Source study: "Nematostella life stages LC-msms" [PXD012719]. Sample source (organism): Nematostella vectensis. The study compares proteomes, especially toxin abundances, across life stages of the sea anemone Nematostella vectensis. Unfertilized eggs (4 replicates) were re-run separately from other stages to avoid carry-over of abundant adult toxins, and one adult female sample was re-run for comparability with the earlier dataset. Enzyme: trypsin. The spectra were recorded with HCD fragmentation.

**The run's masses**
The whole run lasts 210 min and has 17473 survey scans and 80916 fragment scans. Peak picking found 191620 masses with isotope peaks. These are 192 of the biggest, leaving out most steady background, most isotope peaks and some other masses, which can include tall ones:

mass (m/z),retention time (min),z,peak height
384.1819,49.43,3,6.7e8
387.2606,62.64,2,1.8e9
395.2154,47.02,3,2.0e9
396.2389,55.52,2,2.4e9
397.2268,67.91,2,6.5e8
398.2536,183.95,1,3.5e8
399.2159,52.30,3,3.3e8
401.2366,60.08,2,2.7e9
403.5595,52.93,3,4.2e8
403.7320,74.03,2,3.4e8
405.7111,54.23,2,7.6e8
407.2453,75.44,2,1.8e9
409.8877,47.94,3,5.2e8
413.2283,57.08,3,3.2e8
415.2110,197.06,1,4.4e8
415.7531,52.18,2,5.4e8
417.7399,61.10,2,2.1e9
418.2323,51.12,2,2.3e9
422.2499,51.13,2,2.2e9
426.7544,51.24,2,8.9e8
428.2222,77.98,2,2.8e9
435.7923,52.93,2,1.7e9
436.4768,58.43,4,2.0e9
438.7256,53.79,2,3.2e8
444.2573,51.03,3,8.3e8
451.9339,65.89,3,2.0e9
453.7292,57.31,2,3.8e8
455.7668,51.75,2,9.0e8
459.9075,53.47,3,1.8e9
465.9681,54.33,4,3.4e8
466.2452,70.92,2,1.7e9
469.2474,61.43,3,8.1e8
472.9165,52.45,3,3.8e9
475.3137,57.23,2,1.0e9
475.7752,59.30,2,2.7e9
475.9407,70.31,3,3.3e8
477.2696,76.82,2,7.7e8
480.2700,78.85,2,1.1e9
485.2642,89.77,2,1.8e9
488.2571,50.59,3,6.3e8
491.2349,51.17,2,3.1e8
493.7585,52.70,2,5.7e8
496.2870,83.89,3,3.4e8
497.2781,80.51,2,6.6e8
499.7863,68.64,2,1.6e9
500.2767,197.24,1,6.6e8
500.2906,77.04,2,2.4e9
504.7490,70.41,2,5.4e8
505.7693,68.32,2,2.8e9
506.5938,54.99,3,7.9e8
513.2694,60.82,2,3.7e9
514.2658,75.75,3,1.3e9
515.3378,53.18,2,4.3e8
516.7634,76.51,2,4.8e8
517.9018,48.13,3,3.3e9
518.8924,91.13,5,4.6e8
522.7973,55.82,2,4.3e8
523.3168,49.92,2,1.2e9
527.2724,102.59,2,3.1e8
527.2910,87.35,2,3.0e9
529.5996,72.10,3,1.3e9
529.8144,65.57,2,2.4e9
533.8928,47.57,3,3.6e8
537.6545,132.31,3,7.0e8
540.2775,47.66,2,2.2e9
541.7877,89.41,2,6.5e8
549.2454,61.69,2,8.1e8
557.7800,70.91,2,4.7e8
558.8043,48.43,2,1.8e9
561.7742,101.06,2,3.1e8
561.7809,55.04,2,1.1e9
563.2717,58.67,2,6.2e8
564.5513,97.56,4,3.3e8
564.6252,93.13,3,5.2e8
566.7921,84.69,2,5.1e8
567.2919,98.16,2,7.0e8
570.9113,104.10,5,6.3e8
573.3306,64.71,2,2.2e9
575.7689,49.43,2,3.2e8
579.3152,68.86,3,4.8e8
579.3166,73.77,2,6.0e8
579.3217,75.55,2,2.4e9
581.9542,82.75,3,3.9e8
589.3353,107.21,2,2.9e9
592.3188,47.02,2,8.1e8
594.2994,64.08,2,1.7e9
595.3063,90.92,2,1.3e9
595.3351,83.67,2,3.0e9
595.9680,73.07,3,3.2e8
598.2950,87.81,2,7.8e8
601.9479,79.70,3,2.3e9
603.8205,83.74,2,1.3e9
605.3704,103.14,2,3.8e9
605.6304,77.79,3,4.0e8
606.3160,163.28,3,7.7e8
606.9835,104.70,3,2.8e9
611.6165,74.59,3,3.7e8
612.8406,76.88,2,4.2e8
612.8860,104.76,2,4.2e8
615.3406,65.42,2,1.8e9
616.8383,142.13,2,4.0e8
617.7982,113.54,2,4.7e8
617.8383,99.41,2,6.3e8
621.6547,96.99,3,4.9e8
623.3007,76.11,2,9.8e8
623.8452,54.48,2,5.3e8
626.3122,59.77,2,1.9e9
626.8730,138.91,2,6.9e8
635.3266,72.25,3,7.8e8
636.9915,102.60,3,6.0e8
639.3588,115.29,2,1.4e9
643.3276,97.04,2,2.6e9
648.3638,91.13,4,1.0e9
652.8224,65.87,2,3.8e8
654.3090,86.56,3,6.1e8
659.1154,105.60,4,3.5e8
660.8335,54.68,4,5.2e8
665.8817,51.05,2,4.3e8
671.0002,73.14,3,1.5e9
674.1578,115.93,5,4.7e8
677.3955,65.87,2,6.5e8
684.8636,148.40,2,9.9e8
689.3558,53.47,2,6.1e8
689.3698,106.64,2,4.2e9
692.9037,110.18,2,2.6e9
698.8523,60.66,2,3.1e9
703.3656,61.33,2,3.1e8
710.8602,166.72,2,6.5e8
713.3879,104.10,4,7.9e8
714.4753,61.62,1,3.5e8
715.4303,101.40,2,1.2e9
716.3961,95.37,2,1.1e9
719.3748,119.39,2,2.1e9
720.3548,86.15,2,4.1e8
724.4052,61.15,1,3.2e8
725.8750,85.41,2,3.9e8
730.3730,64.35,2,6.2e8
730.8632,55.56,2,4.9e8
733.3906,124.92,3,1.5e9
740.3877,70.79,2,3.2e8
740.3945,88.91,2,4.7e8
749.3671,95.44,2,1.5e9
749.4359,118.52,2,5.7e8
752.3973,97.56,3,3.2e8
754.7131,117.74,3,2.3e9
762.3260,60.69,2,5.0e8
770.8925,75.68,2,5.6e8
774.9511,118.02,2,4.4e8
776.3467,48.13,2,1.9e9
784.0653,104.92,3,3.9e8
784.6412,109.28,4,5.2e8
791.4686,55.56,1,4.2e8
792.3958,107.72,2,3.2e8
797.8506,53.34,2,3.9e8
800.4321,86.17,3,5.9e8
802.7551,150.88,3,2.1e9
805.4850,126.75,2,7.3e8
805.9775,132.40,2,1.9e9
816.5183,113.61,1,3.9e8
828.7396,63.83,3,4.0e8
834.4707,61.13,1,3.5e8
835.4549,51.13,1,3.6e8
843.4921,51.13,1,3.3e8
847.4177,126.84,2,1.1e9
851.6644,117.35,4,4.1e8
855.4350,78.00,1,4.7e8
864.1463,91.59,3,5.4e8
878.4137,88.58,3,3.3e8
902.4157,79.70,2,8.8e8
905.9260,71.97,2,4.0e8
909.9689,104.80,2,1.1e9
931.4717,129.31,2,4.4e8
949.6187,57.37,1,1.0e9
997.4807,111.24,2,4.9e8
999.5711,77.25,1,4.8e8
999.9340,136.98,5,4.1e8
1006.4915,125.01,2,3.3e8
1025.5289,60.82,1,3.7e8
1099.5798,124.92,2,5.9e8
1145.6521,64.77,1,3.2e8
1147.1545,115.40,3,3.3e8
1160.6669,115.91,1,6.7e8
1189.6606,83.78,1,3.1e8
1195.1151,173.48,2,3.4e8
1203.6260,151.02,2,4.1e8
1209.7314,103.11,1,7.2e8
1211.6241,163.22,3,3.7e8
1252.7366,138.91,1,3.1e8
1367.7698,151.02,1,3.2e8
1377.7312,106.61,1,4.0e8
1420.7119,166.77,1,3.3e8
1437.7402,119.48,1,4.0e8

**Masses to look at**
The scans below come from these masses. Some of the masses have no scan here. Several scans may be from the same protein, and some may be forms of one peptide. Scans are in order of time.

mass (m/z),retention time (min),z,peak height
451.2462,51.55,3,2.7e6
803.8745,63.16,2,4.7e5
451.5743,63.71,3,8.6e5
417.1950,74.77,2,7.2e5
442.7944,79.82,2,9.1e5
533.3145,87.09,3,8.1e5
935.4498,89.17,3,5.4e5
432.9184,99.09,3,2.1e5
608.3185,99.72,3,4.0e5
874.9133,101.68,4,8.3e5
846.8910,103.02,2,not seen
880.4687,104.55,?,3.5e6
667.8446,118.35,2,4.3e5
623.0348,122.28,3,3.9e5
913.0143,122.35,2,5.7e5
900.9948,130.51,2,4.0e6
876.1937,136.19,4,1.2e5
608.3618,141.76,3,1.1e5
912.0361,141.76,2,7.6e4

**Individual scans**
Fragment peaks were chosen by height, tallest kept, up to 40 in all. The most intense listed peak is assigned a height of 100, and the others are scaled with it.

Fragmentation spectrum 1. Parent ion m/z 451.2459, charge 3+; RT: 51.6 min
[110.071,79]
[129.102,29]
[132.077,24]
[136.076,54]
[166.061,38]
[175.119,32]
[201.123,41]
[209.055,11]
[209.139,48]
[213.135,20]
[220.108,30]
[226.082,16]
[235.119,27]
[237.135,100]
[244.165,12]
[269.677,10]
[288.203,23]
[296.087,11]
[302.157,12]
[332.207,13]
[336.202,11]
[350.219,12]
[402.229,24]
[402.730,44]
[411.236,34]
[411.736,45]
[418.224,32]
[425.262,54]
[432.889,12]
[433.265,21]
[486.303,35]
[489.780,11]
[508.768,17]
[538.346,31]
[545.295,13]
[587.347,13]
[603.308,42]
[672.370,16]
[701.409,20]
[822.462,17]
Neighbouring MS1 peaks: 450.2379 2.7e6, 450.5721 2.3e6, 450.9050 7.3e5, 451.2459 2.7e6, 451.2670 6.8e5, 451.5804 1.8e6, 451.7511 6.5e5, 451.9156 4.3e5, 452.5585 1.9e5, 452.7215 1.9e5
Candidate sequences:
1. VHVGNGSYLHLR (prob. 99%)
Labelled peaks:
237.14	b2
110.07	immonium H
425.26	y3
136.08	immonium Y
209.14	a2
175.12	y1
418.22	y11(3+)
538.35	y4
288.20	y2
701.41	y5
213.14	y3(2+)
508.77	y9(2+)
336.20	b3
269.68	y4(2+)

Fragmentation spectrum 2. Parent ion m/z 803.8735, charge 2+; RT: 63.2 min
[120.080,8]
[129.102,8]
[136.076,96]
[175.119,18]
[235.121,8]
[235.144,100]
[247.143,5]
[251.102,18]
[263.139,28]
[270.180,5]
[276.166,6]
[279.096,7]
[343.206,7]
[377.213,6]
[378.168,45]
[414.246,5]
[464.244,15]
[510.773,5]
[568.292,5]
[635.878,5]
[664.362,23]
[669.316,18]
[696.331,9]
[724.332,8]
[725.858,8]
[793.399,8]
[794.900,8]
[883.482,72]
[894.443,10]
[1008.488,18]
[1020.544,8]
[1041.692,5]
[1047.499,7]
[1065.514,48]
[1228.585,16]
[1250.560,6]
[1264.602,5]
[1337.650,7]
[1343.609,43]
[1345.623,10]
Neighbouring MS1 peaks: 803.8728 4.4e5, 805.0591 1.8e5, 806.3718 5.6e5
Candidate sequences:
1. YVDYGNTESLSTTR isolated at M+1 (prob. 99%)
Labelled peaks:
235.14	a2
136.08	immonium Y
1065.51	y10
378.17	b3
1343.61	y12
263.14	b2
664.36	y6
251.10	internal DY-28
175.12	y1
1008.49	y9
1228.59	y11
464.24	y4
894.44	y8
793.40	y7
279.10	internal DY
1047.50	y10-18
276.17	y2
377.21	y3

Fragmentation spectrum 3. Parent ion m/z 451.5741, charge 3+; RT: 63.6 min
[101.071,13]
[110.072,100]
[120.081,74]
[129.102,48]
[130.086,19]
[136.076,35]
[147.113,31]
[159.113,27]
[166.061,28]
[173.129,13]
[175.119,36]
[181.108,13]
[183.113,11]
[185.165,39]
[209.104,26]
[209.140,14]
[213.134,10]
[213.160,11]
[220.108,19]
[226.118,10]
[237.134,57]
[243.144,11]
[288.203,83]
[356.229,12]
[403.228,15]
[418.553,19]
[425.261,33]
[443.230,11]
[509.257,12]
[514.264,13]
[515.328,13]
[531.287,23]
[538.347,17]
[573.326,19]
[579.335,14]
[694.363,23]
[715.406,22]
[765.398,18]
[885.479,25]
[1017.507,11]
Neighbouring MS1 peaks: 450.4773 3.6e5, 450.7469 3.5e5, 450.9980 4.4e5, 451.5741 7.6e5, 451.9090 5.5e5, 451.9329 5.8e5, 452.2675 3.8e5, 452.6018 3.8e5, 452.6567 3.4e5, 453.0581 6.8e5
Relative to scan 1, this peptide measures about 0.98 Da heavier. Shared peaks include that scan's b2, y1, y2, y3, y3(2+) and y4. Moved by the same mass, divided by the ion's charge: that scan's y9(2+) to 509.26, y11(3+) to 418.55.
Candidate sequences:
1. VHVGN[Deamidated]GSYLHLR (prob. 90%)
Labelled peaks:
110.07	immonium H
288.20	y2
237.13	b2
175.12	y1
136.08	immonium Y
425.26	y3
418.55	y11(3+)
538.35	y4
209.14	a2
509.26	y9(2+)
1017.51	y9
213.13	y3(2+)

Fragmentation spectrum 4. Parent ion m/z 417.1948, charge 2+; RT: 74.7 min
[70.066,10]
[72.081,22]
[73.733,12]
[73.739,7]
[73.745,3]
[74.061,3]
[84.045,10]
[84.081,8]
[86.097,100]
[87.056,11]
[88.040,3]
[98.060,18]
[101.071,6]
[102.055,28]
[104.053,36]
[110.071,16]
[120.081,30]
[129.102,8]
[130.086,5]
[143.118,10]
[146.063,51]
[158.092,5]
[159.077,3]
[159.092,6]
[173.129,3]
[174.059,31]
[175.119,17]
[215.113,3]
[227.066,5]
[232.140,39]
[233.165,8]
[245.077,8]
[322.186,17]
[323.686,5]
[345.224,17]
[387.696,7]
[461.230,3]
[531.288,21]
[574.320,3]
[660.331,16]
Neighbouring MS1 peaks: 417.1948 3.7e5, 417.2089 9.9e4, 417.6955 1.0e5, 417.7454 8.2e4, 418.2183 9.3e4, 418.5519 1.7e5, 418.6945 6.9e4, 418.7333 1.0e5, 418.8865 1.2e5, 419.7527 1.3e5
Candidate sequences:
1. [Acetyl]-MEDAIGR (prob. 99%)
Labelled peaks:
86.10	immonium L/I
146.06	a1
232.14	y2
104.05	immonium M
174.06	b1
102.06	immonium E
531.29	y5
175.12	y1
345.22	y3
660.33	y6
84.05	immonium E-18
245.08	internal ED
227.07	internal ED-18
158.09	y1-17
88.04	immonium D
215.11	y2-17

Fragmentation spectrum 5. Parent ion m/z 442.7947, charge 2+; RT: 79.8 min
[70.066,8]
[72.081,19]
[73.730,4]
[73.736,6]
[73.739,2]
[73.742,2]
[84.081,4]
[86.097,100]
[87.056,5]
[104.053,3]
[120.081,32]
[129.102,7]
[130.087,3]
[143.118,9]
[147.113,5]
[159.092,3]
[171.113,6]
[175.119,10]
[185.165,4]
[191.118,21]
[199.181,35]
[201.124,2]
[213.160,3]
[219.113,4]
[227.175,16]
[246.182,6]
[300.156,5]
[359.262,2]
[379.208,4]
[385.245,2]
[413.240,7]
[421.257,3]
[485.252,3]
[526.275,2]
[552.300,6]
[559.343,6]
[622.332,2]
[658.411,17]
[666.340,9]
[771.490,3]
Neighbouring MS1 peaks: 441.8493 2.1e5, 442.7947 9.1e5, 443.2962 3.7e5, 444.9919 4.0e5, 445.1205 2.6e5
Candidate sequences:
1. LLVAEIVK (prob. 99%)
Labelled peaks:
86.10	immonium L/I
199.18	a2
72.08	immonium V
658.41	y6
227.18	b2
143.12	internal VA-28
129.10	y1-18
413.24	internal LVAE
559.34	y5
171.11	internal VA
246.18	y2
300.16	internal VAE
147.11	y1
185.17	internal LV-28
84.08	immonium K-17
130.09	y1-17
213.16	internal LV
771.49	y7
359.26	y3

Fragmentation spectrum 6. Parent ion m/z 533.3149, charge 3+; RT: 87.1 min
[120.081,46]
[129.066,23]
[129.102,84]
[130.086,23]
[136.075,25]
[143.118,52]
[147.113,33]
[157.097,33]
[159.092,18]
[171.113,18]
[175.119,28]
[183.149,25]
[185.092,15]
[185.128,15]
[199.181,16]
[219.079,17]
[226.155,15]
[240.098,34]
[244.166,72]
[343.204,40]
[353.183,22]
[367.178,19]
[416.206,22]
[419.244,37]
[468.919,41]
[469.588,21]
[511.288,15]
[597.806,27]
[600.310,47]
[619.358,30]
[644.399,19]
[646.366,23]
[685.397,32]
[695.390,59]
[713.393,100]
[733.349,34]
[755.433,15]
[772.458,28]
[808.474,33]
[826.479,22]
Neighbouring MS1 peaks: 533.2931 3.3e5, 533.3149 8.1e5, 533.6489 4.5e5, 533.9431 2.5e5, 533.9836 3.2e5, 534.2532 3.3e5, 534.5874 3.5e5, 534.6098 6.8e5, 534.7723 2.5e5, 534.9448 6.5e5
Candidate sequences:
1. SIRDQLIQSVTIPK (prob. 90%)
Labelled peaks:
713.39	b6
129.10	y1-18
244.17	y2
695.39	b6-18
600.31	b5
808.47	b7-18
147.11	y1
685.40	a6
772.46	y7
130.09	y1-17
826.48	b7
644.40	y6
755.43	y7-17
226.16	y2-18

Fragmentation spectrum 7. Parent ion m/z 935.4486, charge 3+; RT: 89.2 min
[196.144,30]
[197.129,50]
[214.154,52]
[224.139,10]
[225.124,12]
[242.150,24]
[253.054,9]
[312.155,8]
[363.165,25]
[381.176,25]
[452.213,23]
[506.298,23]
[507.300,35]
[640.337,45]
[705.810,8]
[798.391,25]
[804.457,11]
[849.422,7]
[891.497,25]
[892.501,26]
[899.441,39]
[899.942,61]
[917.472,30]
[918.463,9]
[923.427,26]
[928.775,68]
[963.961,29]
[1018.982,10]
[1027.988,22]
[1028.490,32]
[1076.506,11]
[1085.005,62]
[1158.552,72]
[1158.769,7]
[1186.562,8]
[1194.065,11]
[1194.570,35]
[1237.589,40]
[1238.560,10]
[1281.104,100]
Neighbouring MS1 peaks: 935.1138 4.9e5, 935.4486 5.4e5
Candidate sequences:
1. QLSSAFNQETTSNDFGRDTLLAGSSR isolated at M+2 (prob. 90%)
Labelled peaks:
1281.10	y24(2+)
1158.55	y21(2+)
928.78	parent-18(3+)
1085.01	y20(2+)
899.94	y17(2+) 13C
214.15	a2
640.34	y12(2+)
1237.59	y23(2+)
899.44	y17(2+)
1194.57	y22(2+) 13C
1028.49	y19(2+) 13C
963.96	y18(2+)
798.39	y15(2+)
242.15	b2
1027.99	y19(2+)
225.12	b2-17
1194.07	y22(2+)
1076.51	y20-17(2+)
804.46	y8
1018.98	y19-18(2+)
224.14	b2-18
312.16	b3-17

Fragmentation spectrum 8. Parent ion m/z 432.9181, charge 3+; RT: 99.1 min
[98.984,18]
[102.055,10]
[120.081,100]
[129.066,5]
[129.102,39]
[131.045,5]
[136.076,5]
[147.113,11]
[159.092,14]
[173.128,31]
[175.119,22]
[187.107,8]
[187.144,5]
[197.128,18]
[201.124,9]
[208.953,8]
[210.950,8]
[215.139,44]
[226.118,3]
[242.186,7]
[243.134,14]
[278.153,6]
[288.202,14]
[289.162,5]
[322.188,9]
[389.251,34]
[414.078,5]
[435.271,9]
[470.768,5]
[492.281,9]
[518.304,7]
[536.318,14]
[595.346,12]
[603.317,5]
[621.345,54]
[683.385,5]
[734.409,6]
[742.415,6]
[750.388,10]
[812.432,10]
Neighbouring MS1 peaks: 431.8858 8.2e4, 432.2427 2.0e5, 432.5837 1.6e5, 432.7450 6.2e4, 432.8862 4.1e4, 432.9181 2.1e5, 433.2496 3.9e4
Candidate sequences:
1. EILKEFFTLR isolated at M+1 (prob. 99%)
Labelled peaks:
120.08	immonium F
215.14	a2
389.25	y3
175.12	y1
288.20	y2
243.13	b2
536.32	y4
595.35	b5-18
102.06	a1
812.43	y6
242.19	internal LK
518.30	y4-18
742.42	b6-18
470.77	y7(2+)
683.39	y5

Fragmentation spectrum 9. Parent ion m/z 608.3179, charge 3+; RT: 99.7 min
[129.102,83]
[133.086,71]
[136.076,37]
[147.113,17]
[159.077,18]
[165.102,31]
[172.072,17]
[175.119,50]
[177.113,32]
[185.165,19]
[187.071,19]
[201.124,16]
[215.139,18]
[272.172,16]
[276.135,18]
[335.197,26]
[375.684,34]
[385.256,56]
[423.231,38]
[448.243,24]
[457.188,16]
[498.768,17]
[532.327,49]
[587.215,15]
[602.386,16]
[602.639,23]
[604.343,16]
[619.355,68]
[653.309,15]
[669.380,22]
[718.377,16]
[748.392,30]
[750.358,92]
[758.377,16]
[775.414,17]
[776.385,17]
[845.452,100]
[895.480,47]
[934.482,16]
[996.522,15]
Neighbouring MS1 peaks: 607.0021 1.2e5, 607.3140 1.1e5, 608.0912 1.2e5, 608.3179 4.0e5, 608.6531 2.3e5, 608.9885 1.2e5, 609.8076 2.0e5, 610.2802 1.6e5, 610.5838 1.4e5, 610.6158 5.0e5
Candidate sequences:
1. EIKEEFLALPC[Carbamidomethyl]QAFK (prob. 90%)
Labelled peaks:
750.36	y6
129.10	y1-18
375.68	y6(2+)
177.11	b3-18(2+)
748.39	a6
602.64	parent-17(3+)
215.14	a2
776.39	b6
147.11	y1
934.48	y8
758.38	b6-18
457.19	internal PC[Carbamidomethyl]QA
653.31	y5

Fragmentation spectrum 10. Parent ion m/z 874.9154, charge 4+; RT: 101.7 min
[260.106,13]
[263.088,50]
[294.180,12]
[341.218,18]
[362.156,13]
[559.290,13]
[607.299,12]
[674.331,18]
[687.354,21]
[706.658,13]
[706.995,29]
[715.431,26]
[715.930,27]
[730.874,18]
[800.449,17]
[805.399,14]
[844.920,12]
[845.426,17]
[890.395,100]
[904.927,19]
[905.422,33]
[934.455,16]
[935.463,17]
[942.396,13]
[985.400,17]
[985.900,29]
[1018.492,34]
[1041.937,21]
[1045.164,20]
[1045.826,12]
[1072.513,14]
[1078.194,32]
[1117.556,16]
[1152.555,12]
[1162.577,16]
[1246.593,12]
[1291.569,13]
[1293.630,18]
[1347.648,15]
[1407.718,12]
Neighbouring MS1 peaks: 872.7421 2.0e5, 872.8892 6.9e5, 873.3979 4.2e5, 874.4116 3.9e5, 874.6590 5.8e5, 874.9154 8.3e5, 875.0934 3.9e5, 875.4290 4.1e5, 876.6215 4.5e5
Candidate sequences:
1. MMVALDDHYNTLADSQEVLTEVKPGVC[Carbamidomethyl]C[Carbamidomethyl]AAR isolated at M+3 (prob. 85%)
2. none of these (prob. 15%)
Labelled peaks:
890.40	y8
263.09	b2
1018.49	y9
730.87	y13(2+)
1293.63	b23-18(2+)
674.33	y12(2+)
845.43	y15(2+) 13C
1117.56	y10
1347.65	y12
362.16	b3
260.11	internal VC[Carbamidomethyl]
1291.57	b11
559.29	y10(2+)
1246.59	y11
844.92	y15(2+)
1152.56	y21(2+)

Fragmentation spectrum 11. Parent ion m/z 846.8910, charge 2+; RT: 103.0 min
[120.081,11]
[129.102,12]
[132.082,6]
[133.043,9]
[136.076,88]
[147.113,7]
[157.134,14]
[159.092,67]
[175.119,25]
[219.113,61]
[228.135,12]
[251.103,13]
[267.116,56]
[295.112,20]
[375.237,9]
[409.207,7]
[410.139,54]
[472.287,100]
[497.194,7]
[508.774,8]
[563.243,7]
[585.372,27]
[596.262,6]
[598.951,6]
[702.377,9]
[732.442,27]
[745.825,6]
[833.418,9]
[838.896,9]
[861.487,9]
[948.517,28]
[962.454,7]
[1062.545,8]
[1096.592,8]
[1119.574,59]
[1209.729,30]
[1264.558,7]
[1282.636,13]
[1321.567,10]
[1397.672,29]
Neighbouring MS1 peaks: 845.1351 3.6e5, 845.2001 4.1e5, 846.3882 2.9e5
Candidate sequences:
1. YMDYGNSEFLPLSR isolated at M+1 (prob. 99%)
Labelled peaks:
472.29	y4
136.08	immonium Y
1119.57	y10
267.12	a2
410.14	b3
1397.67	y12
948.52	y8
732.44	y6
585.37	y5
175.12	y1
295.11	b2
1282.64	y11
120.08	immonium F
861.49	y7
375.24	y3
1062.55	y9

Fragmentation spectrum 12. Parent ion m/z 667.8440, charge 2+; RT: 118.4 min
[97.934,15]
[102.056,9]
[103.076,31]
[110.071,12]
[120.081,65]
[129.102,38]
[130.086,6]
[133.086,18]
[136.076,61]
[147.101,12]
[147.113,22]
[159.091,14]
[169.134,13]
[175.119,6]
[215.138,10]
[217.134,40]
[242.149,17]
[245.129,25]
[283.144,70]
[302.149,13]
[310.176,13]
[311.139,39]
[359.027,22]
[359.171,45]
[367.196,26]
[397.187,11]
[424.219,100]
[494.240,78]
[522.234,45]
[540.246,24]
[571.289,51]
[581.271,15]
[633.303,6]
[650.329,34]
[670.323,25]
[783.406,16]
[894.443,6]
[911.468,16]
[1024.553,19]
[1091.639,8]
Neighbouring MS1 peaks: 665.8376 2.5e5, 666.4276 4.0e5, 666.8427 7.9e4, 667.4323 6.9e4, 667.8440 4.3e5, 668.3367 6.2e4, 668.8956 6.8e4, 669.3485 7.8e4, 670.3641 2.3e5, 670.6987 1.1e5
Candidate sequences:
1. FYIQLFSMASK (prob. 99%)
Labelled peaks:
424.22	b3
283.14	a2
120.08	immonium F
136.08	immonium Y
311.14	b2
129.10	y1-18
670.32	y6
147.11	y1
1024.55	y9
242.15	internal IQ
911.47	y8
783.41	y7
894.44	y8-17
130.09	y1-17

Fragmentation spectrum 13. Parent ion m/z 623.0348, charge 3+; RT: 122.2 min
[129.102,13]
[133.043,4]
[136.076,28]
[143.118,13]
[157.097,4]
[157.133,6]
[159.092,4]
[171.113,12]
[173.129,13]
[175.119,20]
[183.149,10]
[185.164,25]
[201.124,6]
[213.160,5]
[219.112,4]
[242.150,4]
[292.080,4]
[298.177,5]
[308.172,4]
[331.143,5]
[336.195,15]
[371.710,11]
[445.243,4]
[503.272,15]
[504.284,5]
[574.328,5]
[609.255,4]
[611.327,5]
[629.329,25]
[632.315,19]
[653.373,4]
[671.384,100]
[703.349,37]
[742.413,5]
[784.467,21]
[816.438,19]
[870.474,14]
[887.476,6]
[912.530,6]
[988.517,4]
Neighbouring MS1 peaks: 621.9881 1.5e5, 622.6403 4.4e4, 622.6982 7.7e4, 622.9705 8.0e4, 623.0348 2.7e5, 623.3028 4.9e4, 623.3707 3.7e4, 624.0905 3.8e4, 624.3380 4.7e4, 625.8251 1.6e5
Candidate sequences:
1. LVPISPSFLQLPTQAVR isolated at M+1 (prob. 90%)
Labelled peaks:
671.38	y6
185.16	a2
629.33	internal PISPSF
784.47	y7
175.12	y1
336.20	y6(2+)
912.53	y8
213.16	b2
298.18	internal PIS
574.33	y5
445.24	internal PSFL
653.37	y6-18

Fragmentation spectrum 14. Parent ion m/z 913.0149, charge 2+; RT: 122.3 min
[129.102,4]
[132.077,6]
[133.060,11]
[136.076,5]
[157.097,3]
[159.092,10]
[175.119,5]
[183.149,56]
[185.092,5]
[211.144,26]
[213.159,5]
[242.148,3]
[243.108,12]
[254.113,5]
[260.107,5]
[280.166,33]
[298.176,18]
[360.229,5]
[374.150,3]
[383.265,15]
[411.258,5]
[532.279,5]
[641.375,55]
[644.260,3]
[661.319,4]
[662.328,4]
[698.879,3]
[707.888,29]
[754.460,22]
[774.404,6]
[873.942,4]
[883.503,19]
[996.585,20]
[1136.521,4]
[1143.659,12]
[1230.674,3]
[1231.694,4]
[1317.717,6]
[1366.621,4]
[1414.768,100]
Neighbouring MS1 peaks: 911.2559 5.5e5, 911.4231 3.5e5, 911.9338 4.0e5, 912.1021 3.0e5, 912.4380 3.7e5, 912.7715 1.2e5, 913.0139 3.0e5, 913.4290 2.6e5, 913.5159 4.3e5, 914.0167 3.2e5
Candidate sequences:
1. LSPIPSSFLELPAQAVR (prob. 98%)
Labelled peaks:
1414.77	y13
183.15	internal PI-28
641.38	y6
280.17	b3-18
707.89	y13(2+)
211.14	internal PI
754.46	y7
996.59	y9
883.50	y8
298.18	b3
383.27	a4
1143.66	y10
1317.72	y12
185.09	internal SP
532.28	internal PSSFL
411.26	b4
175.12	y1
661.32	internal PSSFLE
698.88	y13-18(2+)
157.10	internal SP-28
1230.67	y11

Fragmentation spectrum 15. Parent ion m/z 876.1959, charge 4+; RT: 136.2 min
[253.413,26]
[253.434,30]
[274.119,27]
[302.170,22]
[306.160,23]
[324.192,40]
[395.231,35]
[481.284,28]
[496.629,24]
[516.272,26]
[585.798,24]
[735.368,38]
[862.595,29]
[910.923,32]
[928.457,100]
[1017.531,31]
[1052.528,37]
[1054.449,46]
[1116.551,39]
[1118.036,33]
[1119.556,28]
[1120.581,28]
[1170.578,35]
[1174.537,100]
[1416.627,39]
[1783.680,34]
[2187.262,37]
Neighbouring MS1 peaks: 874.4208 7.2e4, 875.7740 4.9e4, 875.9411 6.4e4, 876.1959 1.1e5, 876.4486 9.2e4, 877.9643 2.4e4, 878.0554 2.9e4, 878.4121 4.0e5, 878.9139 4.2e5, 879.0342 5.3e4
Candidate sequences:
1. SLRPDLMDLEVQAVLC[Carbamidomethyl]SLSAKPAGGAQWSDSAK isolated at M+1 (prob. 60%)
2. none of these (prob. 40%)
Labelled peaks:
1174.54	y12
928.46	b8
1116.55	y22(2+)
1052.53	y21(2+)
1170.58	b10
910.92	y18(2+)
585.80	b10(2+)

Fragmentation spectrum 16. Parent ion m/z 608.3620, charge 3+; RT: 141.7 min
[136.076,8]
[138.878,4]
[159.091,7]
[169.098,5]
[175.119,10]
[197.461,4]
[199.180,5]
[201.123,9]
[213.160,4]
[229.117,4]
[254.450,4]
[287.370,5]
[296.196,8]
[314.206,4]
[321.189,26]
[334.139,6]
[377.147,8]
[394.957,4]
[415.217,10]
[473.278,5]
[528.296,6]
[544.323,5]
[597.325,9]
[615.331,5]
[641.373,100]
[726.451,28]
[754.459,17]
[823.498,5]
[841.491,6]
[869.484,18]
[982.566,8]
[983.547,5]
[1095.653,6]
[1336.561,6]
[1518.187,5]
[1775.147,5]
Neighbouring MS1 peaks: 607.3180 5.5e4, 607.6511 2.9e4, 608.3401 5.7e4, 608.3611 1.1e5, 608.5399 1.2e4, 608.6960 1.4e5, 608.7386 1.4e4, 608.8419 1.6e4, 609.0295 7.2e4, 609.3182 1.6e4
Candidate sequences:
1. LSLISDVLLDLPAQAVR (prob. 99%)
Labelled peaks:
641.37	y6
321.19	y6(2+)
869.48	y8
754.46	y7
175.12	y1
415.22	internal ISDV
201.12	b2
296.20	b3-18
982.57	y9
841.49	b8
1095.65	y10
473.28	y4
823.50	b8-18
544.32	y5
169.10	internal PA
229.12	internal LD
213.16	internal VL
314.21	b3

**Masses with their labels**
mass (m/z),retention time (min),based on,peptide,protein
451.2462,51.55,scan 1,VHVGNGSYLHLR,Cystatin domain-containing protein (A7SC06)
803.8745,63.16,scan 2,YVDYGNTESLSTTR isolated at M+1,Tudor domain-containing protein (A7SJJ0)
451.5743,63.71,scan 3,VHVGN[Deamidated]GSYLHLR,Cystatin domain-containing protein (A7SC06)
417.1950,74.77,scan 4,[Acetyl]-MEDAIGR,Phosducin domain-containing protein (A7SEK3)
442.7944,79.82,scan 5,LLVAEIVK,Tudor domain-containing protein (A7SJJ0)
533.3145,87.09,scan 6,SIRDQLIQSVTIPK,Tudor domain-containing protein (A7SJJ0)
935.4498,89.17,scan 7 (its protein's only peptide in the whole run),QLSSAFNQETTSNDFGRDTLLAGSSR isolated at M+2,t-SNARE coiled-coil homology domain-containing protein (A7SHI7) (rests on one peptide)
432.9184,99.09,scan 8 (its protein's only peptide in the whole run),EILKEFFTLR isolated at M+1,DNA topoisomerase (ATP-hydrolyzing) (A7RUU3) (rests on one peptide)
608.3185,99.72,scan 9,EIKEEFLALPC[Carbamidomethyl]QAFK,Tudor domain-containing protein (A7SJJ0)
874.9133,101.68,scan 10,MMVALDDHYNTLADSQEVLTEVKPGVC[Carbamidomethyl]C[Carbamidomethyl]AAR isolated at M+3,Tudor domain-containing protein (A7SJJ0)
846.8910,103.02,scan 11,YMDYGNSEFLPLSR isolated at M+1,Tudor domain-containing protein (A7SJJ0)
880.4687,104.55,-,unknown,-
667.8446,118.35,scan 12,FYIQLFSMASK,Tudor domain-containing protein (A7SJJ0)
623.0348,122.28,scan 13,LVPISPSFLQLPTQAVR isolated at M+1,Tudor domain-containing protein (A7SJJ0)
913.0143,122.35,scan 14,LSPIPSSFLELPAQAVR,Tudor domain-containing protein (A7SJJ0)
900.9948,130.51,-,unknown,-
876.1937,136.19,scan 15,SLRPDLMDLEVQAVLC[Carbamidomethyl]SLSAKPAGGAQWSDSAK isolated at M+1 (uncertain),"Tudor domain-containing protein (A7SJJ0), if the peptide is right"
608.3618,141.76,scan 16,LSLISDVLLDLPAQAVR,Tudor domain-containing protein (A7SJJ0)
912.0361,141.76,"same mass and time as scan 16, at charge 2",LSLISDVLLDLPAQAVR,Tudor domain-containing protein (A7SJJ0)

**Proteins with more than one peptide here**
- Scans 2, 5, 6, 9, 10, 11, 12, 13, 14 and 16: 10 peptides of Tudor domain-containing protein (NEMVEDRAFT_v1g245679, A7SJJ0). These scans cover residues 474-484, 900-930, 1033-1046, 1404-1411, 1964-1980, 2134-2164, 2338-2354, 2516-2529 and 2933-2947 of its 4037 residues. Scan 15 may belong here too.